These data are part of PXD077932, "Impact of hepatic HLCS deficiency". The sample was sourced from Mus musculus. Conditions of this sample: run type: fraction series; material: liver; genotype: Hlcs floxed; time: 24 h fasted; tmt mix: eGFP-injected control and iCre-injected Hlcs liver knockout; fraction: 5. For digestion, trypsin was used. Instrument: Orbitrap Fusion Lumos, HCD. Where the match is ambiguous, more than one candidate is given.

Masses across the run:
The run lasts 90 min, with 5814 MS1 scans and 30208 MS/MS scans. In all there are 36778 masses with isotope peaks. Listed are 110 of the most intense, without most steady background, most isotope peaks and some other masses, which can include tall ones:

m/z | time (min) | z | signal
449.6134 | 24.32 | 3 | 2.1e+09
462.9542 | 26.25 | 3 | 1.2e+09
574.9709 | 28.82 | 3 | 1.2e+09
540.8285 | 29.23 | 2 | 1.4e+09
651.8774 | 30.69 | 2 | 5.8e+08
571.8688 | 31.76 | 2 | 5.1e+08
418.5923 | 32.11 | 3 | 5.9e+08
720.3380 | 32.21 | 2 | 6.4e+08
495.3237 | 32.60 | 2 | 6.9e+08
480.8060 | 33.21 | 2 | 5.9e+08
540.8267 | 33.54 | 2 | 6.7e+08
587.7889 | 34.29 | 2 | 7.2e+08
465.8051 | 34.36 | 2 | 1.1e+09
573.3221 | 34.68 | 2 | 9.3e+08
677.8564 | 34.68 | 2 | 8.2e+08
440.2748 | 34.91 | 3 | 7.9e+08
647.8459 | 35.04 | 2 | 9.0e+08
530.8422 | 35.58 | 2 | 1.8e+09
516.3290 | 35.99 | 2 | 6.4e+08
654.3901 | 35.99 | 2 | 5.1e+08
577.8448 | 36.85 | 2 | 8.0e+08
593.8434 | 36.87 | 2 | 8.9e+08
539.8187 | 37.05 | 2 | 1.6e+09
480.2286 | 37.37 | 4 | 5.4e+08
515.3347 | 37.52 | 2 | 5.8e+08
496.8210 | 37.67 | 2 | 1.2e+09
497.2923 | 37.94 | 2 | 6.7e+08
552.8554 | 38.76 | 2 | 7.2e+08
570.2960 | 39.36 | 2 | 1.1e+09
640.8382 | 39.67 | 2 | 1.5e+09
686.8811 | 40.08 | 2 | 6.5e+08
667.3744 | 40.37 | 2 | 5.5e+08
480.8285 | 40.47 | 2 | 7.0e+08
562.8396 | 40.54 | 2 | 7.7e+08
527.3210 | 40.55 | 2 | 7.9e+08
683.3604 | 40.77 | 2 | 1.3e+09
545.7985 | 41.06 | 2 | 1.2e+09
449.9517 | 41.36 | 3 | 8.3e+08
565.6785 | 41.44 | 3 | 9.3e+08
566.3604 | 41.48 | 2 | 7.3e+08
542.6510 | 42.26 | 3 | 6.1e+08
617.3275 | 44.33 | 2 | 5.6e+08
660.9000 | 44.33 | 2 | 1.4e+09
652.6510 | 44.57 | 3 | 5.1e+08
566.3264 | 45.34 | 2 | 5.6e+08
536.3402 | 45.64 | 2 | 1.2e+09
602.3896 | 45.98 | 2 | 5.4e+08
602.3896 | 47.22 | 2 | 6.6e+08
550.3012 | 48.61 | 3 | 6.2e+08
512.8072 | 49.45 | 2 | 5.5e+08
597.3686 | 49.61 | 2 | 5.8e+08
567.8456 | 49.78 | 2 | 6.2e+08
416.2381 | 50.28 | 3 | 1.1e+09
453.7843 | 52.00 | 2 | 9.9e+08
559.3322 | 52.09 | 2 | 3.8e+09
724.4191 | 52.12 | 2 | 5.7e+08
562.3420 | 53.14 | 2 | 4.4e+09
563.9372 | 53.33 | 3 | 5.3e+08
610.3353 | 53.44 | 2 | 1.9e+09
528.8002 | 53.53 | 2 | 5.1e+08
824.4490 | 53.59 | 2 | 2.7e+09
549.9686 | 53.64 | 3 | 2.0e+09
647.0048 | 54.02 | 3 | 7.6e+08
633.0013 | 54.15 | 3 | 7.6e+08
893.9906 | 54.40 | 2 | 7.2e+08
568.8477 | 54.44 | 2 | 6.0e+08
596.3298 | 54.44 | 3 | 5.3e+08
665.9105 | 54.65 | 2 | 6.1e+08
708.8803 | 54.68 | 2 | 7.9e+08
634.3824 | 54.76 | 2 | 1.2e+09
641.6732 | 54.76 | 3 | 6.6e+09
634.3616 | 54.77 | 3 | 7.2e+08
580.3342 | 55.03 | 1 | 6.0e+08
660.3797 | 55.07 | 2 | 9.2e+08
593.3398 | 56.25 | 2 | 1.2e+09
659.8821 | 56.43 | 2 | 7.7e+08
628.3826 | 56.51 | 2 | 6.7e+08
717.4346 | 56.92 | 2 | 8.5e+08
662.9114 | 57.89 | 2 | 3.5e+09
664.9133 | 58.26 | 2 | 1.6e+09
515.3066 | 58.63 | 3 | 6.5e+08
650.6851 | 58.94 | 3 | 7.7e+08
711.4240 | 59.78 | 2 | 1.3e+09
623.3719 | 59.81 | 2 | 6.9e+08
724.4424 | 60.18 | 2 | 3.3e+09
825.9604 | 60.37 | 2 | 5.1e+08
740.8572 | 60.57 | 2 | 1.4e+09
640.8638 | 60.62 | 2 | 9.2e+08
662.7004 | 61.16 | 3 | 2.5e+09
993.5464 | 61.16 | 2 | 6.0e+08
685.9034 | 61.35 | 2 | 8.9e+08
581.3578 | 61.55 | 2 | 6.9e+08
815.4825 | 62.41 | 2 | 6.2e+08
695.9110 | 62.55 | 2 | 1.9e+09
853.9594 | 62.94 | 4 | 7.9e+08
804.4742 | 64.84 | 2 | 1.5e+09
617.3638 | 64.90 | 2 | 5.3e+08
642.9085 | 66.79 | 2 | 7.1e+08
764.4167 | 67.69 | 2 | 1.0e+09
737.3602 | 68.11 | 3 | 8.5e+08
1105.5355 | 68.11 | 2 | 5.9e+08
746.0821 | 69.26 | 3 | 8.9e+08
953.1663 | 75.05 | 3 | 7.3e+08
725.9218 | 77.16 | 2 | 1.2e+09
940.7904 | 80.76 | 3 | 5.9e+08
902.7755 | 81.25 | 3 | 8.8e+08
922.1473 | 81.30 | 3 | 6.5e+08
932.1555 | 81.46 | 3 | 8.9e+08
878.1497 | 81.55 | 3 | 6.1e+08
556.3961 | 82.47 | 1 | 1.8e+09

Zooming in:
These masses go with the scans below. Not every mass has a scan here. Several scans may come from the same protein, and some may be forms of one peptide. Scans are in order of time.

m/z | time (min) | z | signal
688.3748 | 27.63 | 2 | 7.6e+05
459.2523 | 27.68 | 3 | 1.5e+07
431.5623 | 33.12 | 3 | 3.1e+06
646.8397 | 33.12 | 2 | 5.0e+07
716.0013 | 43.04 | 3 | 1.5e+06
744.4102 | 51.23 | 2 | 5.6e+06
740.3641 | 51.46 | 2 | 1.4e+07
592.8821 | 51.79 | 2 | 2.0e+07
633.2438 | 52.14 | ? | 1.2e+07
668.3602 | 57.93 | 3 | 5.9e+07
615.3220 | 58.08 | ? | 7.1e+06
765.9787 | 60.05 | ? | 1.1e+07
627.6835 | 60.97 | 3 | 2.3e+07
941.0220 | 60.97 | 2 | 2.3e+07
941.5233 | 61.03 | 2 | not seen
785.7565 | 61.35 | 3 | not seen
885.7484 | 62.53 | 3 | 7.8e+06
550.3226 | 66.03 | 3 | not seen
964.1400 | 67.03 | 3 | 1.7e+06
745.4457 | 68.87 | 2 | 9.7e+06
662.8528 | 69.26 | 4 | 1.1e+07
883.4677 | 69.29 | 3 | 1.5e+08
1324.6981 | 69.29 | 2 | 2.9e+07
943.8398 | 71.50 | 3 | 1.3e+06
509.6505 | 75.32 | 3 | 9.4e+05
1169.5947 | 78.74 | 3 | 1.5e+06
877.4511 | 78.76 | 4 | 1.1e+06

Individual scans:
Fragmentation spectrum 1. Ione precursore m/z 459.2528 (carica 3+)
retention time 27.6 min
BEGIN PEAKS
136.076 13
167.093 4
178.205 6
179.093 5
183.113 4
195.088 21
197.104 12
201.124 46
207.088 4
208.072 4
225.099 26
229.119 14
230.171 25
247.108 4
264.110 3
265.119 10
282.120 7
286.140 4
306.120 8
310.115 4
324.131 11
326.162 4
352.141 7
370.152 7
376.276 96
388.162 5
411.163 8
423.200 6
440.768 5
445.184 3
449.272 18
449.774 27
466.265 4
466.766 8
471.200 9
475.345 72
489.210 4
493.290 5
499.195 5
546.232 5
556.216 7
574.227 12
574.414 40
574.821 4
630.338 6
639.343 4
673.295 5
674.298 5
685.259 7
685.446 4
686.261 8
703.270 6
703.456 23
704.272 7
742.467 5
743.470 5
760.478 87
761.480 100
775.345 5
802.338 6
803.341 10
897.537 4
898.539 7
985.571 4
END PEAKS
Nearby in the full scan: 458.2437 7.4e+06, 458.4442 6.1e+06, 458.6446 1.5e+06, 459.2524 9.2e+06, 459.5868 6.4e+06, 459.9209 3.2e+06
Peaks accounted for:
* 136.076 = immonium Y
* 167.093 = internal HG-CO
* 195.088 = internal HG
* 197.104 = internal SH-CO
* 201.124 = a2
* 207.088 = internal SH-H2O
* 225.099 = internal SH
* 229.119 = b2
* 230.171 = whole tag
* 264.110 = internal SHG-H2O
* 282.120 = internal SHG
* 286.140 = internal GEV
* 306.120 = internal HGE-H2O
* 324.131 = internal HGE
* 370.152 = internal YSH-H2O
* 376.276 = y1
* 388.162 = internal YSH
* 411.163 = internal SHGE
* 423.200 = internal HGEV
* 445.184 = internal YSHG
* 449.272 = y6²⁺
* 475.345 = y2
* 574.414 = y3
* 673.295 = b6
* 685.446 = y4-H2O
* 703.456 = y4
* 742.467 = y5-H2O
* 760.478 = y5
* 802.338 = b7
* 897.537 = y6
Best hit: VEYSHGEVVK(+229.16) (99%)
Source protein: Complement factor H (Cfh, P06909)

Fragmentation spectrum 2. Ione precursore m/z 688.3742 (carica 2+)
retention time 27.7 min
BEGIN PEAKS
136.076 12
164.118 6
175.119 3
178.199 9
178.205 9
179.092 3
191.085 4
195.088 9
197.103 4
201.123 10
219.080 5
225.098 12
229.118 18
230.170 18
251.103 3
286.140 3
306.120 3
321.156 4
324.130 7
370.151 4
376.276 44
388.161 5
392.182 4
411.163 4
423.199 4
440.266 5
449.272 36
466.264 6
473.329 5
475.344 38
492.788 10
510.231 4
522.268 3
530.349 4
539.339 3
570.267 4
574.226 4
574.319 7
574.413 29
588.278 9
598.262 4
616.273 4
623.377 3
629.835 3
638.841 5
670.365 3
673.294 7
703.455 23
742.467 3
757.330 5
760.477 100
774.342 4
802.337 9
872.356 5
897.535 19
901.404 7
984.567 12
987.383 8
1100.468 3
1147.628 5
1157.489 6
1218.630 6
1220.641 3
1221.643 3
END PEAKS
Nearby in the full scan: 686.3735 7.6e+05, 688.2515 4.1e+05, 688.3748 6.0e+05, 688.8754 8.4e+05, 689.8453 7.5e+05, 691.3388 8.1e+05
The same neutral mass as scan 1, in a different charge state and at about the same time. Shared peaks include that scan's b7, y1, y2, y3, y4, y5, y6 and y6²⁺.
Peaks accounted for:
* 136.076 = immonium Y
* 195.088 = internal HG
* 197.103 = internal SH-CO
* 201.123 = a2
* 225.098 = internal SH
* 229.118 = b2
* 230.170 = whole tag
* 251.103 = internal YS
* 286.140 = internal GEV
* 306.120 = internal HGE-H2O
* 324.130 = internal HGE
* 370.151 = internal YSH-H2O
* 376.276 = y1
* 388.161 = internal YSH
* 392.182 = b3
* 411.163 = internal SHGE
* 423.199 = internal HGEV
* 440.266 = y6-H2O²⁺
* 449.272 = y6²⁺
* 475.344 = y2
* 492.788 = y7²⁺
* 574.319 = y8²⁺
* 574.413 = y3
* 588.278 = a5
* 598.262 = b5-H2O
* 616.273 = b5
* 629.835 = y9-H2O²⁺
* 638.841 = y9²⁺
* 673.294 = b6
* 703.455 = y4
* 742.467 = y5-H2O
* 760.477 = y5
* 774.342 = a7
* 802.337 = b7
* 897.535 = y6
* 901.404 = b8
* 984.567 = y7
* 1147.628 = y8
Best hit: VEYSHGEVVK(+229.16) (99%)
Source protein: Complement factor H (Cfh, P06909)

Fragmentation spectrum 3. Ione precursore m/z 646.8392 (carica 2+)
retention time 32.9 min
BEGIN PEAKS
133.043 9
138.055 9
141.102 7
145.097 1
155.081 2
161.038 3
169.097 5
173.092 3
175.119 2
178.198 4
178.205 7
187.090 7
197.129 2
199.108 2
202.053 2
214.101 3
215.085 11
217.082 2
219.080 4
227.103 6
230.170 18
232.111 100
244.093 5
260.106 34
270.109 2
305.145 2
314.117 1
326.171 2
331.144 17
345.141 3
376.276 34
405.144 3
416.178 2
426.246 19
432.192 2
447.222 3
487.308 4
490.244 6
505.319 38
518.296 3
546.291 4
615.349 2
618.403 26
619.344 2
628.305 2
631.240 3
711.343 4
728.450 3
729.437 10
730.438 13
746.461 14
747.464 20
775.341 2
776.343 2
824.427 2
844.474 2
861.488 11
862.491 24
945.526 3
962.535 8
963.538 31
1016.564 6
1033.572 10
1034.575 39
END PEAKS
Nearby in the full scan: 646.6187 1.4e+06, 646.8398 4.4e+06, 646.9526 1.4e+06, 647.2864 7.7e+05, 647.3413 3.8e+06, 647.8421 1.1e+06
Peaks accounted for:
* 133.043 = a1
* 145.097 = internal AT-CO
* 155.081 = internal AT-H2O
* 173.092 = internal AT
* 217.082 = internal TD
* 230.170 = whole tag
* 232.111 = a2
* 244.093 = internal DQ
* 260.106 = b2
* 331.144 = b3
* 345.141 = internal TDQ
* 376.276 = y1
* 416.178 = internal ATDQ
* 432.192 = b4
* 487.308 = y2-H2O
* 505.319 = y2
* 618.403 = y3
* 728.450 = y4-H2O
* 729.437 = y4-NH3
* 746.461 = y4
* 861.488 = y5
* 962.535 = y6
* 1033.572 = y7
Best hit: C(+57.02)VATDQLEK(+229.16) (99%)
Source protein: Complement factor H (Cfh, P06909)

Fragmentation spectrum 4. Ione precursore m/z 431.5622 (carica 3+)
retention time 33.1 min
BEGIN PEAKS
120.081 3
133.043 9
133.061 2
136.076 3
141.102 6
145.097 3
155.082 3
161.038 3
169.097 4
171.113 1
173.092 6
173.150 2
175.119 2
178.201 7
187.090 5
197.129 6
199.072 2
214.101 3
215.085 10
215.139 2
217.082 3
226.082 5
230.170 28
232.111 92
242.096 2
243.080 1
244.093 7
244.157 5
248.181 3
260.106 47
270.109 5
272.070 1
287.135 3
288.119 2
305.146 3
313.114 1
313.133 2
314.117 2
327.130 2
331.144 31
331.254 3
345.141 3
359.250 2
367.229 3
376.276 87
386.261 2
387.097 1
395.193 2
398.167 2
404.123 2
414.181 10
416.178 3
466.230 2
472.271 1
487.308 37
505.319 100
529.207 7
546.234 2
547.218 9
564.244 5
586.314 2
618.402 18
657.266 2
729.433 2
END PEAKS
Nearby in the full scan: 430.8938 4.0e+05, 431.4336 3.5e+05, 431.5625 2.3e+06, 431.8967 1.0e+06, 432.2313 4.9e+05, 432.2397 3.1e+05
The same neutral mass as scan 3, in a different charge state and at about the same time. Shared peaks include scan 3's b2, b3, y1, y2 and y3.
Peaks accounted for:
* 133.043 = a1
* 145.097 = internal AT-CO
* 155.082 = internal AT-H2O
* 171.113 = internal VA
* 173.092 = internal AT
* 199.072 = internal TD-H2O
* 217.082 = internal TD
* 230.170 = whole tag
* 232.111 = a2
* 242.096 = b2-H2O
* 244.093 = internal DQ
* 244.157 = y2-H2O²⁺
* 260.106 = b2
* 270.109 = internal ATD-H2O
* 288.119 = internal ATD
* 313.133 = b3-H2O
* 327.130 = internal TDQ-H2O
* 331.144 = b3
* 345.141 = internal TDQ
* 359.250 = y1-NH3
* 376.276 = y1
* 414.181 = b4-H2O
* 416.178 = internal ATDQ
* 487.308 = y2-H2O
* 505.319 = y2
* 529.207 = b5-H2O
* 547.218 = b5
* 618.402 = y3
* 657.266 = b6-H2O
* 729.433 = y4-NH3
Best hit: C(+57.02)VATDQLEK(+229.16) (99%)
Source protein: Complement factor H (Cfh, P06909)

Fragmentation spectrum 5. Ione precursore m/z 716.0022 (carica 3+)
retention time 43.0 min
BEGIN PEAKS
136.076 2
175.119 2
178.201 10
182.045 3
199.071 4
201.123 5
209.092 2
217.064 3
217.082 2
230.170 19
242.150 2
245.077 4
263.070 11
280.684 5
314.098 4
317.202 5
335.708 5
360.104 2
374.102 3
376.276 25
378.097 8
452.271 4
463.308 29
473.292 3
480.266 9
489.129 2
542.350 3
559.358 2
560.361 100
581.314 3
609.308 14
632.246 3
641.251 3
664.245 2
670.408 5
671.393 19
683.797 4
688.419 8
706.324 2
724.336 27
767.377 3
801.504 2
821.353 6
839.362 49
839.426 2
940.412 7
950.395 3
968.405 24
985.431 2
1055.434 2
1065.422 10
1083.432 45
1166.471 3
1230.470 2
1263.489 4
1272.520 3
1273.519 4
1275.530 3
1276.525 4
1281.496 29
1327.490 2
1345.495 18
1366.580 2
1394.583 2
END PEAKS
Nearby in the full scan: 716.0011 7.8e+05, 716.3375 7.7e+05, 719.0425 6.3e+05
Peaks accounted for:
* 136.076 = immonium Y
* 217.082 = internal ED-CO
* 230.170 = whole tag
* 242.150 = internal LQ
* 245.077 = internal ED
* 263.070 = internal DM(+15.99)
* 280.684 = y3²⁺
* 317.202 = b1
* 335.708 = y4-H2O²⁺
* 360.104 = internal EDD
* 376.276 = y1
* 378.097 = internal DM(+15.99)D
* 452.271 = a2
* 463.308 = y2
* 480.266 = b2
* 542.350 = y3-H2O
* 560.361 = y3
* 581.314 = a3
* 609.308 = b3
* 670.408 = y4-H2O
* 671.393 = y4-NH3
* 688.419 = y4
* 706.324 = b4-H2O
* 724.336 = b4
* 801.504 = y5
* 821.353 = b5-H2O
* 839.362 = b5
* 940.412 = a6
* 950.395 = b6-H2O
* 968.405 = b6
* 1055.434 = a7
* 1065.422 = b7-H2O
* 1083.432 = b7
* 1166.471 = b8-CH4SO
* 1230.470 = b8
* 1281.496 = b9-CH4SO
* 1327.490 = b9-H2O
* 1345.495 = b9
* 1394.583 = b10-CH4SO
Best hit: (+229.16)-SYEDDEDM(+15.99)DLQPSK(+229.16) (99%)
Source protein: Mini-chromosome maintenance complex-binding protein (Mcmbp, Q8R3C0)

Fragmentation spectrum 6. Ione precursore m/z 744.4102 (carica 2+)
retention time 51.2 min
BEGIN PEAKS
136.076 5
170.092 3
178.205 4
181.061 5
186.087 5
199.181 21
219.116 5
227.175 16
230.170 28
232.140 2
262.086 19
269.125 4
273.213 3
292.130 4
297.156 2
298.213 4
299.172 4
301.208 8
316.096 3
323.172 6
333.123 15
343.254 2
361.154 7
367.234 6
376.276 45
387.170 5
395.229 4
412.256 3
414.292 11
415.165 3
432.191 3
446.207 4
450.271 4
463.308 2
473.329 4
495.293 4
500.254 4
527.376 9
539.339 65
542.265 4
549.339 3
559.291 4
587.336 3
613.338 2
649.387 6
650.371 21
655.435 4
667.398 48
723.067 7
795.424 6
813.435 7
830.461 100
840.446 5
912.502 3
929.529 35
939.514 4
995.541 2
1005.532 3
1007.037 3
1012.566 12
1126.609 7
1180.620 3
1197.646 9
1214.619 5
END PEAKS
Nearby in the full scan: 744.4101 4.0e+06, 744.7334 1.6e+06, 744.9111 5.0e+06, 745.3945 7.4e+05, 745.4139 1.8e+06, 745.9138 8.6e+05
Peaks accounted for:
* 136.076 = immonium Y
* 186.087 = internal AN
* 199.181 = a2
* 227.175 = b2
* 230.170 = whole tag
* 262.086 = internal NM(+15.99)
* 292.130 = internal YQ
* 298.213 = b3
* 299.172 = internal LAN
* 333.123 = internal ANM(+15.99)
* 361.154 = internal NM(+15.99)V
* 376.276 = y1
* 395.229 = b4-NH3
* 412.256 = b4
* 432.191 = internal ANM(+15.99)V
* 446.207 = internal LANM(+15.99)
* 495.293 = b5-CH4SO
* 539.339 = y2
* 542.265 = b5-NH3
* 559.291 = b5
* 649.387 = y3-H2O
* 650.371 = y3-NH3
* 667.398 = y3
* 813.435 = y4-NH3
* 830.461 = y4
* 912.502 = y5-NH3
* 929.529 = y5
* 1012.566 = y6-CH4SO
* 1126.609 = y7-CH4SO
* 1197.646 = y8-CH4SO
Best hit: LLANM(+15.99)VYQYK(+229.16) (99%)
Source protein: Proteasome subunit beta type-5 (Psmb5, O55234)

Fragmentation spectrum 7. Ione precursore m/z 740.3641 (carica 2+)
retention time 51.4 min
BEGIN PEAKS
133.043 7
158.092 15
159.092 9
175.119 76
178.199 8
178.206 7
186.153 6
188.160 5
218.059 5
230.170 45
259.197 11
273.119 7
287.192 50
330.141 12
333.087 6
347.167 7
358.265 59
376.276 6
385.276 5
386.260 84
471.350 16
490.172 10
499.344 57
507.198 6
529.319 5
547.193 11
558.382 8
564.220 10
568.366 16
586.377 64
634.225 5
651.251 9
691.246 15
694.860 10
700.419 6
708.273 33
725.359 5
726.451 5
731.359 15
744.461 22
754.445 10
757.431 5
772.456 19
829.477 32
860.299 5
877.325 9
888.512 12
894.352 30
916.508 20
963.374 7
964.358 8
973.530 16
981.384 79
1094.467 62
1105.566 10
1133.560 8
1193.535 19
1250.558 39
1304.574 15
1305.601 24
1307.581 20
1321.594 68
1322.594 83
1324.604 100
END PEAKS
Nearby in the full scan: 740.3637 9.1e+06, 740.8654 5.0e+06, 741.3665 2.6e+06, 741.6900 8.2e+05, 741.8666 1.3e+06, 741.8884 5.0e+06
Peaks accounted for:
* 133.043 = immonium C(cam)
* 158.092 = y1-NH3
* 159.092 = immonium W
* 175.119 = y1
* 218.059 = internal GC(+57.02)
* 230.170 = whole tag
* 259.197 = a1
* 273.119 = y2-NH3
* 287.192 = b1
* 330.141 = y3-NH3
* 333.087 = internal C(+57.02)GD
* 347.167 = y3
* 358.265 = a2
* 386.260 = b2
* 471.350 = a3
* 490.172 = y4-NH3
* 499.344 = b3
* 507.198 = y4
* 547.193 = y5-NH3
* 558.382 = a4
* 564.220 = y5
* 568.366 = b4-H2O
* 586.377 = b4
* 634.225 = y6-NH3
* 651.251 = y6
* 691.246 = y7-NH3
* 708.273 = y7
* 731.359 = prec-H2O²⁺
* 744.461 = a5
* 754.445 = b5-H2O
* 772.456 = b5
* 829.477 = b6
* 877.325 = y8-NH3
* 888.512 = a7
* 894.352 = y8
* 916.508 = b7
* 963.374 = y9-H2O
* 964.358 = y9-NH3
* 973.530 = b8
* 981.384 = y9
* 1094.467 = y10
* 1105.566 = a9
* 1133.560 = b9
* 1193.535 = y11
* 1305.601 = b11
Best hit: (+229.16)-GVISWGSGC(+57.02)GDR (99%)
Source protein: Coagulation factor XII (F12, Q80YC5)

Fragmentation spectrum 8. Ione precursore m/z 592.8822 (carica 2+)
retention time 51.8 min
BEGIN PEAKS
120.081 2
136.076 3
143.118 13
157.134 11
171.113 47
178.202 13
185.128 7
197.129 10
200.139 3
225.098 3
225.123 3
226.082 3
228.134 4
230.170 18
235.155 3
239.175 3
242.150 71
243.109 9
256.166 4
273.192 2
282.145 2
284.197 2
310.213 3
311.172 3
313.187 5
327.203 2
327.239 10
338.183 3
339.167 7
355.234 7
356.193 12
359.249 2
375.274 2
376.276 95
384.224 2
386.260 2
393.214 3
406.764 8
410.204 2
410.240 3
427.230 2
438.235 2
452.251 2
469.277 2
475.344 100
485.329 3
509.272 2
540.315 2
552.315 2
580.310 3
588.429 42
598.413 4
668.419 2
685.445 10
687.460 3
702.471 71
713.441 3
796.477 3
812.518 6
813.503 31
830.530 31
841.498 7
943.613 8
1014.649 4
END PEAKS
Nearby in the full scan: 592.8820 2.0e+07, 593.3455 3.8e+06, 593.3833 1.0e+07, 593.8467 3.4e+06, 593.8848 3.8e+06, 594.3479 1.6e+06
Peaks accounted for:
* 143.118 = a2
* 157.134 = internal AL-CO
* 171.113 = b2
* 185.128 = internal AL
* 200.139 = internal NL-CO
* 228.134 = internal NL
* 230.170 = whole tag
* 242.150 = b3
* 243.109 = internal QN
* 256.166 = internal AAL
* 313.187 = internal ALQ
* 327.203 = internal NLV
* 327.239 = a4
* 355.234 = b4
* 356.193 = internal LQN
* 359.249 = y1-NH3
* 376.276 = y1
* 384.224 = internal AALQ
* 427.230 = internal ALQN
* 469.277 = internal LQNL
* 475.344 = y2
* 580.310 = b6-NH3
* 588.429 = y3
* 685.445 = y4-NH3
* 702.471 = y4
* 813.503 = y5-NH3
* 830.530 = y5
* 943.613 = y6
* 1014.649 = y7
Best hit: VAALQNLVK(+229.16) (99%)
Source protein: Importin subunit beta-1 (Kpnb1, P70168)

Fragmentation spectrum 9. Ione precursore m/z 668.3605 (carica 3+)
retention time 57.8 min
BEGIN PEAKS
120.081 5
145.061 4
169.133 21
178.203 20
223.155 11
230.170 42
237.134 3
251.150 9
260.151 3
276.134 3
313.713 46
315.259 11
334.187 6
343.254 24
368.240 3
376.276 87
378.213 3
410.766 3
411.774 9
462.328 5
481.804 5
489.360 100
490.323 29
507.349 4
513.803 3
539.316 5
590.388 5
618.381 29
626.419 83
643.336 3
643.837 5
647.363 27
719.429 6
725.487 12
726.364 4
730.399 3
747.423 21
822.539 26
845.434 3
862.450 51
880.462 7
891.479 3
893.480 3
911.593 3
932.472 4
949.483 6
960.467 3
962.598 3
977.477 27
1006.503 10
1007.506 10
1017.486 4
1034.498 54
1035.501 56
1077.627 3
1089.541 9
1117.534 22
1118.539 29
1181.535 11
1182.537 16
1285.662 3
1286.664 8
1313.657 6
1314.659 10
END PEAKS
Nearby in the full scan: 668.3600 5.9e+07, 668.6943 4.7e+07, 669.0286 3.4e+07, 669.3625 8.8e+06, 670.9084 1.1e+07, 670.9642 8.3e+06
Peaks accounted for:
* 120.081 = immonium F
* 223.155 = internal HL-CO
* 230.170 = whole tag
* 237.134 = internal VH
* 251.150 = internal HL
* 276.134 = internal FQ
* 313.713 = y3²⁺
* 315.259 = a1
* 334.187 = internal PVH
* 343.254 = b1
* 376.276 = y1
* 411.774 = y5²⁺
* 462.328 = a2
* 481.804 = y7-CH4SO²⁺
* 489.360 = y2
* 490.323 = b2
* 513.803 = y7²⁺
* 590.388 = a3
* 618.381 = b3
* 626.419 = y3
* 719.429 = a4
* 725.487 = y4
* 730.399 = b4-NH3
* 747.423 = b4
* 822.539 = y5
* 862.450 = b5
* 949.483 = a6
* 962.598 = y7-CH4SO
* 977.477 = b6
* 1006.503 = a7
* 1007.506 = a7 isotope
* 1034.498 = b7
* 1035.501 = b7 isotope
* 1077.627 = y8-CH4SO
* 1117.534 = b8-CH4SO
* 1118.539 = b8-CH4SO isotope
* 1181.535 = b8
* 1182.537 = b8 isotope
* 1313.657 = b10-CH4SO
* 1314.659 = b10-CH4SO isotope
Best hit: (+229.16)-LFQEDN(+0.98)GM(+15.99)PVHLK(+229.16) (99%)
Source protein: Cytochrome c oxidase subunit 7A2, mitochondrial (Cox7a2, P48771)

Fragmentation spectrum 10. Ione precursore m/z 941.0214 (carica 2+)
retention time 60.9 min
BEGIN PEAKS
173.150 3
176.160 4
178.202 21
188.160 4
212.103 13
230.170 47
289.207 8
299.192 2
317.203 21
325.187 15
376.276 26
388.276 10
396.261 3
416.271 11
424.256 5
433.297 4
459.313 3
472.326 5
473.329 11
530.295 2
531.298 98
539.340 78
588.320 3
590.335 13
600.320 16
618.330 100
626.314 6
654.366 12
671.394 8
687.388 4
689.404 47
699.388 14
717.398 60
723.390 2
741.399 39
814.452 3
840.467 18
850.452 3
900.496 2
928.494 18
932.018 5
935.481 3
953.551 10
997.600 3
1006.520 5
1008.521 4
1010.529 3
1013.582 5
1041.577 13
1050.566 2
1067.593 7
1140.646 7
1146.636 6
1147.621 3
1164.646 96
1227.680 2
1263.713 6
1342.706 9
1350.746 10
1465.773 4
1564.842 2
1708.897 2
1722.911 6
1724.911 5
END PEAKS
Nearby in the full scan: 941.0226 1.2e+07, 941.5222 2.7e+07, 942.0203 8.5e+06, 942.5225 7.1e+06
Peaks accounted for:
* 212.103 = internal PN
* 230.170 = whole tag
* 289.207 = a1
* 317.203 = b1
* 325.187 = internal PNL
* 376.276 = y1
* 388.276 = a2
* 416.271 = b2
* 424.256 = internal VPNL
* 531.298 = b3
* 539.340 = y2
* 590.335 = a4
* 600.320 = b4-H2O
* 618.330 = b4
* 626.314 = internal PNLVSD
* 654.366 = y3
* 689.404 = a5
* 699.388 = b5-H2O
* 717.398 = b5
* 723.390 = y4-H2O
* 741.399 = y4
* 814.452 = b6
* 840.467 = y5
* 900.496 = a7
* 928.494 = b7
* 932.018 = prec-H2O²⁺
* 953.551 = y6
* 1013.582 = a8
* 1041.577 = b8
* 1050.566 = y7-NH3
* 1067.593 = y7
* 1140.646 = b9
* 1146.636 = y8-H2O
* 1147.621 = y8-NH3
* 1164.646 = y8
* 1227.680 = b10
* 1263.713 = y9
* 1342.706 = b11
* 1350.746 = y10
* 1465.773 = y11
* 1564.842 = y12
Best hit: (+229.16)-SVDSVPNLVSDYK(+229.16) (99%)
Source protein: Alcohol dehydrogenase 4 (Class II), pi polypeptide (Adh4, Q496S1)

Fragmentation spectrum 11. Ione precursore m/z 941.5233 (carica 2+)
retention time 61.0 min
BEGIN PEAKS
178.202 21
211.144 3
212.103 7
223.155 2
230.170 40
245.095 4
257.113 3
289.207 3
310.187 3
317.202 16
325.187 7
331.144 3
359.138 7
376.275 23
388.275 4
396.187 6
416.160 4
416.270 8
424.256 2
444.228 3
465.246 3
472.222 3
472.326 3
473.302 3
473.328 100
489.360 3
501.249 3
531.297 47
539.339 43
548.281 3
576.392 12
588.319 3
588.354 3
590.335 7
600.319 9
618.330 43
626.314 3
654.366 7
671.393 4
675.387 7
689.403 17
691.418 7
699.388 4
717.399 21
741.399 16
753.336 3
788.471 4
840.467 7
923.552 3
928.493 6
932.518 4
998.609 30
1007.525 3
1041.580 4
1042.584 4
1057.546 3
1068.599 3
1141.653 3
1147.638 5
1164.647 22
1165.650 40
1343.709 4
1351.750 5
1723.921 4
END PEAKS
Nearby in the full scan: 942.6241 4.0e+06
Peaks accounted for:
* 212.103 = internal PN
* 230.170 = whole tag
* 289.207 = a1
* 317.202 = b1
* 325.187 = internal PNL
* 376.275 = y1
* 388.275 = a2
* 416.270 = b2
* 424.256 = internal VPNL
* 531.297 = b3
* 539.339 = y2
* 590.335 = a4
* 600.319 = b4-H2O
* 618.330 = b4
* 626.314 = internal PNLVSD
* 654.366 = y3
* 689.403 = a5
* 699.388 = b5-H2O
* 717.399 = b5
* 741.399 = y4
* 840.467 = y5
* 928.493 = b7
* 1041.580 = b8
* 1042.584 = b8 isotope
* 1164.647 = y8
* 1165.650 = y8 isotope
Best hit: (+229.16)-SVDSVPNLVSDYK(+229.16) as its M+1 isotope (99%)
Source protein: Alcohol dehydrogenase 4 (Class II), pi polypeptide (Adh4, Q496S1)

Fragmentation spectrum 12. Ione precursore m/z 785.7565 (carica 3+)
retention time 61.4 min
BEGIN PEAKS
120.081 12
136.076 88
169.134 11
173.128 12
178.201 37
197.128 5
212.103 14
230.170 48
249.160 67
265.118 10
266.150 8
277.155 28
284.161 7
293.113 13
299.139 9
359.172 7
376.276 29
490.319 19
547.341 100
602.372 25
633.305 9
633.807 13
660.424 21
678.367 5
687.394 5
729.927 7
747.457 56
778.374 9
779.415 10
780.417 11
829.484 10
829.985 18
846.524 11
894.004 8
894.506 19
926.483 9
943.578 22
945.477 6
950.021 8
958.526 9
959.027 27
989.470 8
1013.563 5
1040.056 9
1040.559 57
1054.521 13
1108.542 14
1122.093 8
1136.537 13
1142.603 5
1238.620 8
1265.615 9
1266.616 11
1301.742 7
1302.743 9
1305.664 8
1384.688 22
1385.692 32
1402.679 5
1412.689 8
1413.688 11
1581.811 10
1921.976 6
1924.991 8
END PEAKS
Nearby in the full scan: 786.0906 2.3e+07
Peaks accounted for:
* 120.081 = immonium F
* 136.076 = immonium Y
* 169.134 = internal PV-CO
* 197.128 = internal PV
* 212.103 = internal PN
* 230.170 = whole tag
* 249.160 = a2
* 265.118 = internal YE-CO
* 266.150 = internal PVS-H2O
* 277.155 = b2
* 284.161 = internal PVS
* 293.113 = internal YE
* 359.172 = internal PNF
* 376.276 = y1
* 490.319 = y2
* 547.341 = y3
* 660.424 = y4
* 747.457 = y5
* 829.484 = y13²⁺
* 829.985 = y13²⁺ isotope
* 846.524 = y6
* 894.004 = y14²⁺
* 943.578 = y7
* 950.021 = y15-NH3²⁺
* 958.526 = y15²⁺
* 1040.056 = y16²⁺
* 1054.521 = b8
* 1265.615 = b10
* 1266.616 = b10 isotope
* 1301.742 = y10
* 1302.743 = y10 isotope
* 1384.688 = a11
* 1385.692 = a11 isotope
* 1412.689 = b11
* 1413.688 = b11 isotope
Best hit: LYYEESLRPNFPVSIGNK(+229.16) (99%)
Source protein: Complement factor H (Cfh, P06909)

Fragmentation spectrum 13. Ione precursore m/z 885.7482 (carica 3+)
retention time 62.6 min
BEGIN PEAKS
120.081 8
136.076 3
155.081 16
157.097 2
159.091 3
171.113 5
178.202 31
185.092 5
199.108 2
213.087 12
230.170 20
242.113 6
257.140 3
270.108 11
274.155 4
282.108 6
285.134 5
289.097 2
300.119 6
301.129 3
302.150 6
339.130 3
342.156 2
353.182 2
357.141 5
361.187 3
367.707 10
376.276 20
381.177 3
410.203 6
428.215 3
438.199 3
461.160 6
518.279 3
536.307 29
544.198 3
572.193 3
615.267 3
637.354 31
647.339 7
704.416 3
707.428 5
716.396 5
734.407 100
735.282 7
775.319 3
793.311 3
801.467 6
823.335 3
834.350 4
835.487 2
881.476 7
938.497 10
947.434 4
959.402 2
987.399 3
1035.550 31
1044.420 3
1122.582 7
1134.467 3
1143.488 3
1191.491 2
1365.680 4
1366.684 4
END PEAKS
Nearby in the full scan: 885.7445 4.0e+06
Peaks accounted for:
* 120.081 = immonium F
* 136.076 = immonium Y
* 155.081 = internal GP
* 157.097 = b2
* 159.091 = immonium W
* 171.113 = internal PT-CO
* 185.092 = internal SP
* 199.108 = internal PT
* 213.087 = internal PD
* 230.170 = whole tag
* 242.113 = internal SPG
* 257.140 = internal HF-CO
* 270.108 = internal GPD
* 282.108 = internal PDS-H2O
* 285.134 = internal HF
* 289.097 = internal QC(+57.02)
* 300.119 = internal PDS
* 301.129 = internal YH
* 302.150 = internal PGF
* 342.156 = internal HFG
* 357.141 = internal GPDS
* 367.707 = y4²⁺
* 376.276 = y1
* 438.199 = b5-H2O
* 461.160 = internal C(+57.02)YH
* 518.279 = y7²⁺
* 536.307 = y2
* 637.354 = y3
* 716.396 = y4-H2O
* 734.407 = y4
* 881.476 = y5
* 938.497 = y6
* 1035.550 = y7
* 1122.582 = y8
* 1143.488 = b10
* 1365.680 = y10
* 1366.684 = y10 isotope
Best hit: VGPDSVQC(+57.02)YHFGWSPGFPTC(+57.02)K(+229.16) (99%)
Source protein: Complement factor H (Cfh, P06909)

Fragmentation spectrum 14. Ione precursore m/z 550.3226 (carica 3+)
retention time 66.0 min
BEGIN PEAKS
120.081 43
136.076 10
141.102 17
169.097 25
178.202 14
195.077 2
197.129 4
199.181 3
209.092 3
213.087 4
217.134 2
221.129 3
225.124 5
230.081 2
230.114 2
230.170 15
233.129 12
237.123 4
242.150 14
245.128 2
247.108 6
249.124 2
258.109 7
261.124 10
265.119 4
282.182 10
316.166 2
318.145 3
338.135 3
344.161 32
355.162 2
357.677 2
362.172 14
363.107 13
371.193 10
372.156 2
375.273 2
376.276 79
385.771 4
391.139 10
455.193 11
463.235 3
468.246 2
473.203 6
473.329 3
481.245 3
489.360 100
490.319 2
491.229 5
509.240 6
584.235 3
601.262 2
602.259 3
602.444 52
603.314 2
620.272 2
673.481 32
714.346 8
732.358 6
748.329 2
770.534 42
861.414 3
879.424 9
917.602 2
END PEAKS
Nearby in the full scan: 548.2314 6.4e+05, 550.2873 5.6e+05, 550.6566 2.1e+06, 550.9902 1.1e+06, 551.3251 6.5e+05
Peaks accounted for:
* 120.081 = immonium F
* 136.076 = immonium Y
* 141.102 = internal PA-CO
* 169.097 = internal PA
* 217.134 = internal FP-CO
* 221.129 = internal TF-CO
* 225.124 = b2-NH3
* 230.114 = internal QE-CO
* 230.170 = whole tag
* 233.129 = internal PY-CO
* 237.123 = internal YT-CO
* 242.150 = b2
* 245.128 = internal FP
* 247.108 = internal YT-H2O
* 249.124 = internal TF
* 258.109 = internal QE
* 261.124 = internal PY
* 265.119 = internal YT
* 282.182 = internal PAI
* 316.166 = internal FPA
* 344.161 = internal PYT-H2O
* 355.162 = internal QEP
* 362.172 = internal PYT
* 371.193 = b3
* 376.276 = y1
* 385.771 = y5²⁺
* 468.246 = b4
* 489.360 = y2
* 509.240 = internal PYTF
* 602.444 = y3
* 673.481 = y4
* 714.346 = b6-H2O
* 732.358 = b6
* 770.534 = y5
* 861.414 = b7-H2O
* 879.424 = b7
* 917.602 = y6
Best hit: IQEPYTFPAILK(+229.16) (99%)
Source protein: N-acetylglucosamine-6-sulfatase (Gns, Q8BFR4)

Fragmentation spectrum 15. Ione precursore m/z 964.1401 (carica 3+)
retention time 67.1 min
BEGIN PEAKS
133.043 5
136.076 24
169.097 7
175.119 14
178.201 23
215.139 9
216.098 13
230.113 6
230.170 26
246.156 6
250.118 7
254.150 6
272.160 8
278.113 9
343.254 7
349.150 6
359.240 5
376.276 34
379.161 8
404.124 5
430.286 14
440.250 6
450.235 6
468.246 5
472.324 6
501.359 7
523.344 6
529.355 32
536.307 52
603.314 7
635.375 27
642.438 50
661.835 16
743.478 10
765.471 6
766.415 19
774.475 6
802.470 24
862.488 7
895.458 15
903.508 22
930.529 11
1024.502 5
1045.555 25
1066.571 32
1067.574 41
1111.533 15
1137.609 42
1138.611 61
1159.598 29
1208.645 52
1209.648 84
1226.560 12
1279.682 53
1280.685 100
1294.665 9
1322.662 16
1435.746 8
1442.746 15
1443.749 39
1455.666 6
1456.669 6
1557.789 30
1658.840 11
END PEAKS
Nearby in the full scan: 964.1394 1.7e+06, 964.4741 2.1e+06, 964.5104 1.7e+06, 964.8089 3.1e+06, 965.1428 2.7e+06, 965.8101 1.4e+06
Peaks accounted for:
* 133.043 = immonium C(cam)
* 136.076 = immonium Y
* 230.170 = whole tag
* 343.254 = b1
* 376.276 = y1
* 404.124 = internal C(+57.02)QD
* 430.286 = b2
* 501.359 = a3
* 529.355 = b3
* 536.307 = y2
* 635.375 = y3
* 642.438 = b4
* 766.415 = y4
* 774.475 = a5
* 802.470 = b5
* 895.458 = y5
* 930.529 = b6
* 1024.502 = y6
* 1045.555 = b7
* 1111.533 = y7
* 1159.598 = b8
* 1226.560 = y8
* 1294.665 = a9
* 1322.662 = b9
* 1435.746 = b10
* 1455.666 = y10
* 1456.669 = y10 isotope
Best hit: (+229.16)-LSVLC(+57.02)QDNYLTQDSEEMVC(+57.02)K(+229.16) (99%)
Source protein: Complement factor H (Cfh, P06909)

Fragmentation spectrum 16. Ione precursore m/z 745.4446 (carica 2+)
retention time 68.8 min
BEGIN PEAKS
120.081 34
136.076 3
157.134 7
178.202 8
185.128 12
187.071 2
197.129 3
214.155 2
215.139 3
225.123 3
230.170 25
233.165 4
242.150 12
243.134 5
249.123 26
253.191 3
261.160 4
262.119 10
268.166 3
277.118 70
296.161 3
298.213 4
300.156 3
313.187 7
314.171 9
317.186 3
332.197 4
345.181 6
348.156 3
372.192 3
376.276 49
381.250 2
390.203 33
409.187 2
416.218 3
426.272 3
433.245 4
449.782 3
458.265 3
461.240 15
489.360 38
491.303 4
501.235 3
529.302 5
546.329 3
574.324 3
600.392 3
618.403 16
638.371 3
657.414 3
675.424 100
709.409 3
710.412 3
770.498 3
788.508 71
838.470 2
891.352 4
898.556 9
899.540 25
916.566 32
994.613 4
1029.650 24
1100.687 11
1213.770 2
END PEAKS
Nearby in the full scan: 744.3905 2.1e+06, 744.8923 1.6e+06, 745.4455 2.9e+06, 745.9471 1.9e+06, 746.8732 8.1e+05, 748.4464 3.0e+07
Peaks accounted for:
* 120.081 = immonium F
* 157.134 = internal LA-CO
* 185.128 = internal LA
* 187.071 = internal GE
* 214.155 = internal LQ-CO
* 215.139 = internal EL-CO
* 225.123 = internal EL-H2O
* 230.170 = whole tag
* 242.150 = internal LQ
* 243.134 = internal EL
* 249.123 = a2
* 277.118 = b2
* 296.161 = internal ELA-H2O
* 298.213 = internal LAL
* 300.156 = internal LGE
* 313.187 = internal ALQ
* 314.171 = internal ELA
* 372.192 = b3-H2O
* 376.276 = y1
* 390.203 = b3
* 426.272 = internal LALQ
* 433.245 = a4
* 449.782 = y6-H2O²⁺
* 461.240 = b4
* 489.360 = y2
* 546.329 = a5
* 574.324 = b5
* 600.392 = y3-H2O
* 618.403 = y3
* 657.414 = y4-H2O
* 675.424 = y4
* 770.498 = y5-H2O
* 788.508 = y5
* 898.556 = y6-H2O
* 899.540 = y6-NH3
* 916.566 = y6
* 1029.650 = y7
* 1100.687 = y8
* 1213.770 = y9
Best hit: FELALQLGELK(+229.16) (99%)
Source protein: Coatomer subunit beta' (Copb2, O55029)

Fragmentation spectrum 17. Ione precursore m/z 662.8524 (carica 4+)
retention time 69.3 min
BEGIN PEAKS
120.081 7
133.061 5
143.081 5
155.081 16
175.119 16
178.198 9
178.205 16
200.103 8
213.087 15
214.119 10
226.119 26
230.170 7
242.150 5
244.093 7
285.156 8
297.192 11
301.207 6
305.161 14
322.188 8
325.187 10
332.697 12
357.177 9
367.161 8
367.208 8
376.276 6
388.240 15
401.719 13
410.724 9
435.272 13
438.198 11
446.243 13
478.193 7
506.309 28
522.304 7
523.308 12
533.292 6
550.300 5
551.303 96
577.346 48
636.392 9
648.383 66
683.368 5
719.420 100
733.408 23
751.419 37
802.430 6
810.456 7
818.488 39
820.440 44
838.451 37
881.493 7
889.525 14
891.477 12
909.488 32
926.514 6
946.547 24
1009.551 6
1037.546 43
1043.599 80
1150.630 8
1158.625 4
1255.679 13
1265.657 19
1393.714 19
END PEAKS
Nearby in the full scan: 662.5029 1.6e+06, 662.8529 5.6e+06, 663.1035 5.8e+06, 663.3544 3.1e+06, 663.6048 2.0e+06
Peaks accounted for:
* 120.081 = immonium F
* 143.081 = internal AA
* 155.081 = internal PG
* 175.119 = y1
* 200.103 = internal AQ
* 213.087 = internal PD
* 214.119 = internal AAA
* 226.119 = internal QP
* 230.170 = whole tag
* 242.150 = internal QL
* 244.093 = internal DQ
* 285.156 = internal AAAA
* 301.207 = b1
* 305.161 = y2-NH3
* 322.188 = y2
* 325.187 = internal PGAV
* 357.177 = internal QLD
* 367.161 = internal PDPG
* 388.240 = b2
* 435.272 = y3
* 438.198 = internal QPDP
* 506.309 = y4
* 522.304 = y11²⁺
* 523.308 = a3
* 533.292 = b3-H2O
* 551.303 = b3
* 577.346 = y5
* 648.383 = y6
* 683.368 = y14-H2O²⁺
* 719.420 = y7
* 733.408 = b5-H2O
* 751.419 = b5
* 810.456 = a6
* 818.488 = y8
* 820.440 = b6-H2O
* 838.451 = b6
* 881.493 = a7
* 889.525 = y9
* 891.477 = b7-H2O
* 909.488 = b7
* 946.547 = y10
* 1009.551 = a8
* 1037.546 = b8
* 1043.599 = y11
* 1150.630 = b9
* 1158.625 = y12
* 1255.679 = y13
* 1265.657 = b10
* 1393.714 = b11
Best hit: (+229.16)-ASYISSAQLDQPDPGAVAAAAIFR (99%)
Source protein: Triokinase/FMN cyclase (Tkfc, Q8VC30)

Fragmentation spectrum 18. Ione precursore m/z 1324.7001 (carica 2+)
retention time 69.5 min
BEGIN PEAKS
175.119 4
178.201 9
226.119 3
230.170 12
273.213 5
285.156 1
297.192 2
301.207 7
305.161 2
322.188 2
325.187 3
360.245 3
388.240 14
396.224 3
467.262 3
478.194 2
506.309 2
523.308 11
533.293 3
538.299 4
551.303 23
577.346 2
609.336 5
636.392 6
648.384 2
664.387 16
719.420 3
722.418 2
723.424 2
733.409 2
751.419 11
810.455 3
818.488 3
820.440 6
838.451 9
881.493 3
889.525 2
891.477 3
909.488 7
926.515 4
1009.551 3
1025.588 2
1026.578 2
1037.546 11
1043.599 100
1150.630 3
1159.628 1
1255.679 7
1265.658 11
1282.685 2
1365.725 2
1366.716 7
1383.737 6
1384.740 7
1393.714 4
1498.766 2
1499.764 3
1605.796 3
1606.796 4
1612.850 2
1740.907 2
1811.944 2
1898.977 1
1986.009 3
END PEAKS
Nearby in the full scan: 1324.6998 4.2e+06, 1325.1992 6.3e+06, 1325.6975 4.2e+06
Same neutral mass as scan 17, at another charge and at about the same time. Recurring here: scan 17's y4, y5, y6, y7, y8, y9, y11 and y13.
Peaks accounted for:
* 175.119 = y1
* 226.119 = internal QP
* 230.170 = whole tag
* 273.213 = a1
* 285.156 = internal AAAA
* 301.207 = b1
* 305.161 = y2-NH3
* 322.188 = y2
* 325.187 = internal PGAV
* 360.245 = a2
* 388.240 = b2
* 396.224 = internal PGAVA
* 467.262 = internal PGAVAA
* 506.309 = y4
* 523.308 = a3
* 533.293 = b3-H2O
* 551.303 = b3
* 577.346 = y5
* 636.392 = a4
* 648.384 = y6
* 664.387 = b4
* 719.420 = y7
* 723.424 = a5
* 733.409 = b5-H2O
* 751.419 = b5
* 810.455 = a6
* 818.488 = y8
* 820.440 = b6-H2O
* 838.451 = b6
* 881.493 = a7
* 889.525 = y9
* 891.477 = b7-H2O
* 909.488 = b7
* 1009.551 = a8
* 1026.578 = y11-NH3
* 1037.546 = b8
* 1043.599 = y11
* 1150.630 = b9
* 1255.679 = y13
* 1265.658 = b10
* 1365.725 = y14-H2O
* 1366.716 = y14-NH3
* 1383.737 = y14
* 1384.740 = y14 isotope
* 1393.714 = b11
* 1498.766 = y15
* 1499.764 = y15 isotope
* 1605.796 = b13
* 1606.796 = b13 isotope
Best hit: (+229.16)-ASYISSAQLDQPDPGAVAAAAIFR (99%)
Source protein: Triokinase/FMN cyclase (Tkfc, Q8VC30)

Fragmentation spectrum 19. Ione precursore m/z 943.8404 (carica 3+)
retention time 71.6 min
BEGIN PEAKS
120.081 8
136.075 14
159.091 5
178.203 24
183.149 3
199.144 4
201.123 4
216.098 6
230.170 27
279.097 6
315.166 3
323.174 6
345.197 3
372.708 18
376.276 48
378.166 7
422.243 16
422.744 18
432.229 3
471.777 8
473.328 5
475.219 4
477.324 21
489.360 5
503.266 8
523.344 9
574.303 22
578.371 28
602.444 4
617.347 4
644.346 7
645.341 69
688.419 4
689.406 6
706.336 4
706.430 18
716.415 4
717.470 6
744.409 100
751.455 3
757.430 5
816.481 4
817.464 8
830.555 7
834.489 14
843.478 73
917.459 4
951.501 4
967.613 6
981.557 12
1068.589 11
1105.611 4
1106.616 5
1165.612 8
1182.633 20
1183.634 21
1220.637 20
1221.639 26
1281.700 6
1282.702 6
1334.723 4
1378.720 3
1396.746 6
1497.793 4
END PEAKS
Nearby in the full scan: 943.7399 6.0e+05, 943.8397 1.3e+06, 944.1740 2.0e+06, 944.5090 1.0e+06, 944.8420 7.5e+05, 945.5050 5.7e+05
Peaks accounted for:
* 120.081 = immonium F
* 136.075 = immonium Y
* 199.144 = internal VV
* 216.098 = internal TN
* 230.170 = whole tag
* 279.097 = internal YD
* 315.166 = internal TNV
* 345.197 = b1
* 376.276 = y1
* 378.166 = internal VYD
* 432.229 = b2
* 477.324 = y2
* 503.266 = b3
* 574.303 = b4
* 578.371 = y3
* 617.347 = a5
* 645.341 = b5
* 688.419 = y4-H2O
* 689.406 = y4-NH3
* 706.430 = y4
* 716.415 = a6
* 744.409 = b6
* 816.481 = y5-H2O
* 817.464 = y5-NH3
* 834.489 = y5
* 843.478 = b7
* 981.557 = y6
* 1068.589 = y7
* 1105.611 = b9
* 1165.612 = y8-NH3
* 1182.633 = y8
* 1183.634 = y8 isotope
* 1220.637 = b10
* 1221.639 = b10 isotope
* 1281.700 = y9
* 1282.702 = y9 isotope
* 1378.720 = y10-NH3
Best hit: (+229.16)-DSAAAVVVYDITNVNSFQQTTK(+229.16) (99%)
Source protein: a variant or close relative of Ras-related protein Rab-6A (Rab6a, P35279)

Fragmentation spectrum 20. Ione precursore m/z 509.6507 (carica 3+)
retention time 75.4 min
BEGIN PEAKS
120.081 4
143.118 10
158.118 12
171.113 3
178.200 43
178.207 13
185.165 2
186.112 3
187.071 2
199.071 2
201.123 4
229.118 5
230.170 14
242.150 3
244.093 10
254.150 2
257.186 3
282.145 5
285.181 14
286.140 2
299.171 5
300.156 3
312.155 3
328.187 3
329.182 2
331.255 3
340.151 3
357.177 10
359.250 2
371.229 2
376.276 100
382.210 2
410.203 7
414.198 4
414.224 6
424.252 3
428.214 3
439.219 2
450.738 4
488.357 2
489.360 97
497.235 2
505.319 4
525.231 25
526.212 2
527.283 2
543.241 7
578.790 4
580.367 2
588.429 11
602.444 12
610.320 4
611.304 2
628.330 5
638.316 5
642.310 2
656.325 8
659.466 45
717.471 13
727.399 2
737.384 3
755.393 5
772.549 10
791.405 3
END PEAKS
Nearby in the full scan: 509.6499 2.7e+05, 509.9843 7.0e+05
Peaks accounted for:
* 143.118 = internal GL-CO
* 171.113 = internal GL
* 187.071 = b2
* 201.123 = internal DI-CO
* 229.118 = internal DI
* 230.170 = whole tag
* 242.150 = internal LQ
* 244.093 = internal QD
* 282.145 = b3-H2O
* 299.171 = internal GLQ
* 300.156 = b3
* 328.187 = internal DIV
* 357.177 = internal LQD
* 359.250 = y1-NH3
* 376.276 = y1
* 410.203 = b4-H2O
* 414.198 = internal GLQD
* 428.214 = b4
* 489.360 = y2
* 525.231 = b5-H2O
* 526.212 = b5-NH3
* 543.241 = b5
* 602.444 = y3
* 628.330 = a6
* 638.316 = b6-H2O
* 656.325 = b6
* 659.466 = y4
* 727.399 = a7
* 737.384 = b7-H2O
* 755.393 = b7
* 772.549 = y5
Best hit: EGLQDIVIGIIK(+229.16) (99%)
Source protein: Guanylate cyclase soluble subunit beta-1 (Gucy1b1, O54865)

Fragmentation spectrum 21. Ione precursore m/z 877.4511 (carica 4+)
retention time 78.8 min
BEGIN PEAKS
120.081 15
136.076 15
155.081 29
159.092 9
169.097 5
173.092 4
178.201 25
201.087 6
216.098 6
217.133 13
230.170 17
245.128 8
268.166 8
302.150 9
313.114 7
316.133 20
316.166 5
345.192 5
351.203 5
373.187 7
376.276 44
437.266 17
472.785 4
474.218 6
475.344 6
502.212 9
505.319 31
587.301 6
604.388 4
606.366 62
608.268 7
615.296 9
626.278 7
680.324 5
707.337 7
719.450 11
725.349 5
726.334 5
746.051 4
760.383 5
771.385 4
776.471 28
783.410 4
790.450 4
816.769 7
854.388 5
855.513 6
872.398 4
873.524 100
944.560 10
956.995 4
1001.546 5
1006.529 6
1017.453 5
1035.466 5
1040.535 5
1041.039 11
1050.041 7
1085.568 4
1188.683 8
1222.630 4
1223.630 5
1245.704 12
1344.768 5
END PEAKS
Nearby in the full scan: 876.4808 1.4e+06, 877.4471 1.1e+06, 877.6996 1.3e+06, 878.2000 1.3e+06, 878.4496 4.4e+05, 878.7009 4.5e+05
Peaks accounted for:
* 120.081 = immonium F
* 136.076 = immonium Y
* 155.081 = internal GP
* 159.092 = immonium W
* 169.097 = internal PA
* 173.092 = a2
* 201.087 = b2
* 216.098 = internal NT
* 217.133 = internal PF-CO
* 230.170 = whole tag
* 245.128 = internal PF
* 268.166 = internal PGI
* 302.150 = internal GPF
* 316.133 = internal PAM(+15.99)
* 316.166 = internal PFA
* 373.187 = internal GPFA
* 376.276 = y1
* 437.266 = y6²⁺
* 472.785 = y7²⁺
* 502.212 = internal PAM(+15.99)W
* 505.319 = y2
* 606.366 = y3
* 615.296 = internal PAM(+15.99)WL
* 626.278 = b6-H2O
* 719.450 = y4
* 725.349 = b7-H2O
* 726.334 = b7-NH3
* 776.471 = y5
* 854.388 = b8-H2O
* 855.513 = y6-H2O
* 872.398 = b8
* 873.524 = y6
* 944.560 = y7
* 1017.453 = b9-H2O
* 1035.466 = b9
* 1188.683 = y9
* 1245.704 = y10
* 1344.768 = y11
Best hit: EALDNTVEYVAQNTPAM(+15.99)WLVGPFAPGITEK(+229.16) (80%); alternatively EALDNTVEYVAQNTPAMW(+15.99)LVGPFAPGITEK(+229.16) (5%)
The doubt is over which residue is modified.
Source protein: Perilipin-3 (Plin3, Q9DBG5)

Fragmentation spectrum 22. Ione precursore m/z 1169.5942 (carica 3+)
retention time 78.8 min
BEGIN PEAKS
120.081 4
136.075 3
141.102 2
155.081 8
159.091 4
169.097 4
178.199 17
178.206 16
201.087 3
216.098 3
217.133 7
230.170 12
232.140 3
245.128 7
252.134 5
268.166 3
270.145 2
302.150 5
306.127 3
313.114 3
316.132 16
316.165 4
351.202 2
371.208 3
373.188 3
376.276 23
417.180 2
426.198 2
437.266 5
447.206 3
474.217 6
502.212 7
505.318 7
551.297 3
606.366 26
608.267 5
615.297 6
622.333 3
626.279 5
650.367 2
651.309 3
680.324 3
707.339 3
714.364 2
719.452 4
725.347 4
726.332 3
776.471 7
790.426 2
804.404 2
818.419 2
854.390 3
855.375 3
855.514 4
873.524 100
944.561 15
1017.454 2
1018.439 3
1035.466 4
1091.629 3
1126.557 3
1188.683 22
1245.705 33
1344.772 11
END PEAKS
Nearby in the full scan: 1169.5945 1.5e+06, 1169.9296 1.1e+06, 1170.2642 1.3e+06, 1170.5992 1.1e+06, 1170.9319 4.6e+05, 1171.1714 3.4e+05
Peaks accounted for:
* 120.081 = immonium F
* 136.075 = immonium Y
* 141.102 = internal PA-CO
* 155.081 = internal GP
* 159.091 = immonium W
* 169.097 = internal PA
* 201.087 = b2
* 216.098 = internal NT
* 217.133 = internal PF-CO
* 230.170 = whole tag
* 245.128 = internal PF
* 252.134 = internal TPA-H2O
* 268.166 = internal PGI
* 270.145 = internal TPA
* 302.150 = internal GPF
* 316.132 = internal PAM(+15.99)
* 316.165 = internal PFA
* 373.188 = internal GPFA
* 376.276 = y1
* 417.180 = internal TPAM(+15.99)
* 437.266 = y6²⁺
* 447.206 = internal M(+15.99)WL
* 502.212 = internal PAM(+15.99)W
* 505.318 = y2
* 606.366 = y3
* 615.297 = internal PAM(+15.99)WL
* 626.279 = b6-H2O
* 714.364 = internal PAM(+15.99)WLV
* 719.452 = y4
* 725.347 = b7-H2O
* 726.332 = b7-NH3
* 776.471 = y5
* 854.390 = b8-H2O
* 855.375 = b8-NH3
* 855.514 = y6-H2O
* 873.524 = y6
* 944.561 = y7
* 1017.454 = b9-H2O
* 1018.439 = b9-NH3
* 1035.466 = b9
* 1091.629 = y8
* 1188.683 = y9
* 1245.705 = y10
* 1344.772 = y11
Best hit: EALDNTVEYVAQNTPAM(+15.99)WLVGPFAPGITEK(+229.16) (80%); alternatively EALDNTVEYVAQNTPAMW(+15.99)LVGPFAPGITEK(+229.16) (5%)
The doubt is over which residue is modified.
Source protein: Perilipin-3 (Plin3, Q9DBG5)

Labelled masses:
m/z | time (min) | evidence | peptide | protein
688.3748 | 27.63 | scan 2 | VEYSHGEVVK(+229.16) | Cfh
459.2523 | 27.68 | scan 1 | VEYSHGEVVK(+229.16) | Cfh
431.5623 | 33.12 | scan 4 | C(+57.02)VATDQLEK(+229.16) | Cfh
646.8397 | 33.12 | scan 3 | C(+57.02)VATDQLEK(+229.16) | Cfh
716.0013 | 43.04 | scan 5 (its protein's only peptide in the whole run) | (+229.16)-SYEDDEDM(+15.99)DLQPSK(+229.16) | Mcmbp (rests on one peptide)
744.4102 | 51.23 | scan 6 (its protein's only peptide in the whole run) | LLANM(+15.99)VYQYK(+229.16) | Psmb5 (rests on one peptide)
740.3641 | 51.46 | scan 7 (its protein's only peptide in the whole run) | (+229.16)-GVISWGSGC(+57.02)GDR | F12 (rests on one peptide)
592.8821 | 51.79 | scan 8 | VAALQNLVK(+229.16) | Kpnb1
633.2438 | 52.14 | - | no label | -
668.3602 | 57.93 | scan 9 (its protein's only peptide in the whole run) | (+229.16)-LFQEDN(+0.98)GM(+15.99)PVHLK(+229.16) | Cox7a2 (rests on one peptide)
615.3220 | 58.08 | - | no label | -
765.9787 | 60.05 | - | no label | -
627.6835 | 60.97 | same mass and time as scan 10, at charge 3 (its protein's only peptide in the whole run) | (+229.16)-SVDSVPNLVSDYK(+229.16) | Adh4 (rests on one peptide)
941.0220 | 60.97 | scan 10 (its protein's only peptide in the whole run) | (+229.16)-SVDSVPNLVSDYK(+229.16) | Adh4 (rests on one peptide)
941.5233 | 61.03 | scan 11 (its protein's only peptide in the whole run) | (+229.16)-SVDSVPNLVSDYK(+229.16) as its M+1 isotope | Adh4 (rests on one peptide)
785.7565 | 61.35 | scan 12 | LYYEESLRPNFPVSIGNK(+229.16) | Cfh
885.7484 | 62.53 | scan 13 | VGPDSVQC(+57.02)YHFGWSPGFPTC(+57.02)K(+229.16) | Cfh
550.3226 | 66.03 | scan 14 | IQEPYTFPAILK(+229.16) | Gns
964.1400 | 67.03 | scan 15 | (+229.16)-LSVLC(+57.02)QDNYLTQDSEEMVC(+57.02)K(+229.16) | Cfh
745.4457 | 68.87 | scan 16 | FELALQLGELK(+229.16) | Copb2
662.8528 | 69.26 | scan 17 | (+229.16)-ASYISSAQLDQPDPGAVAAAAIFR | Tkfc
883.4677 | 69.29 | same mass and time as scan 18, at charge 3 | (+229.16)-ASYISSAQLDQPDPGAVAAAAIFR | Tkfc
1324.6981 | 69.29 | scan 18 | (+229.16)-ASYISSAQLDQPDPGAVAAAAIFR | Tkfc
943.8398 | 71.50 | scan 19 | (+229.16)-DSAAAVVVYDITNVNSFQQTTK(+229.16) | a variant or close relative of Rab6a
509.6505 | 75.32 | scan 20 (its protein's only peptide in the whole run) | EGLQDIVIGIIK(+229.16) | Gucy1b1 (rests on one peptide)
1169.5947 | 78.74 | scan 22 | EALDNTVEYVAQNTPAM(+15.99)WLVGPFAPGITEK(+229.16) (site uncertain) | Plin3
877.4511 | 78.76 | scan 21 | EALDNTVEYVAQNTPAM(+15.99)WLVGPFAPGITEK(+229.16) (site uncertain) | Plin3

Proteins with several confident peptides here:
- Scans 1, 2, 3, 4, 12, 13 and 15: 5 peptides of Complement factor H (Cfh, P06909). These scans cover residues 335-352, 603-623, 646-655, 743-751 and 832-851 of its 1234 residues.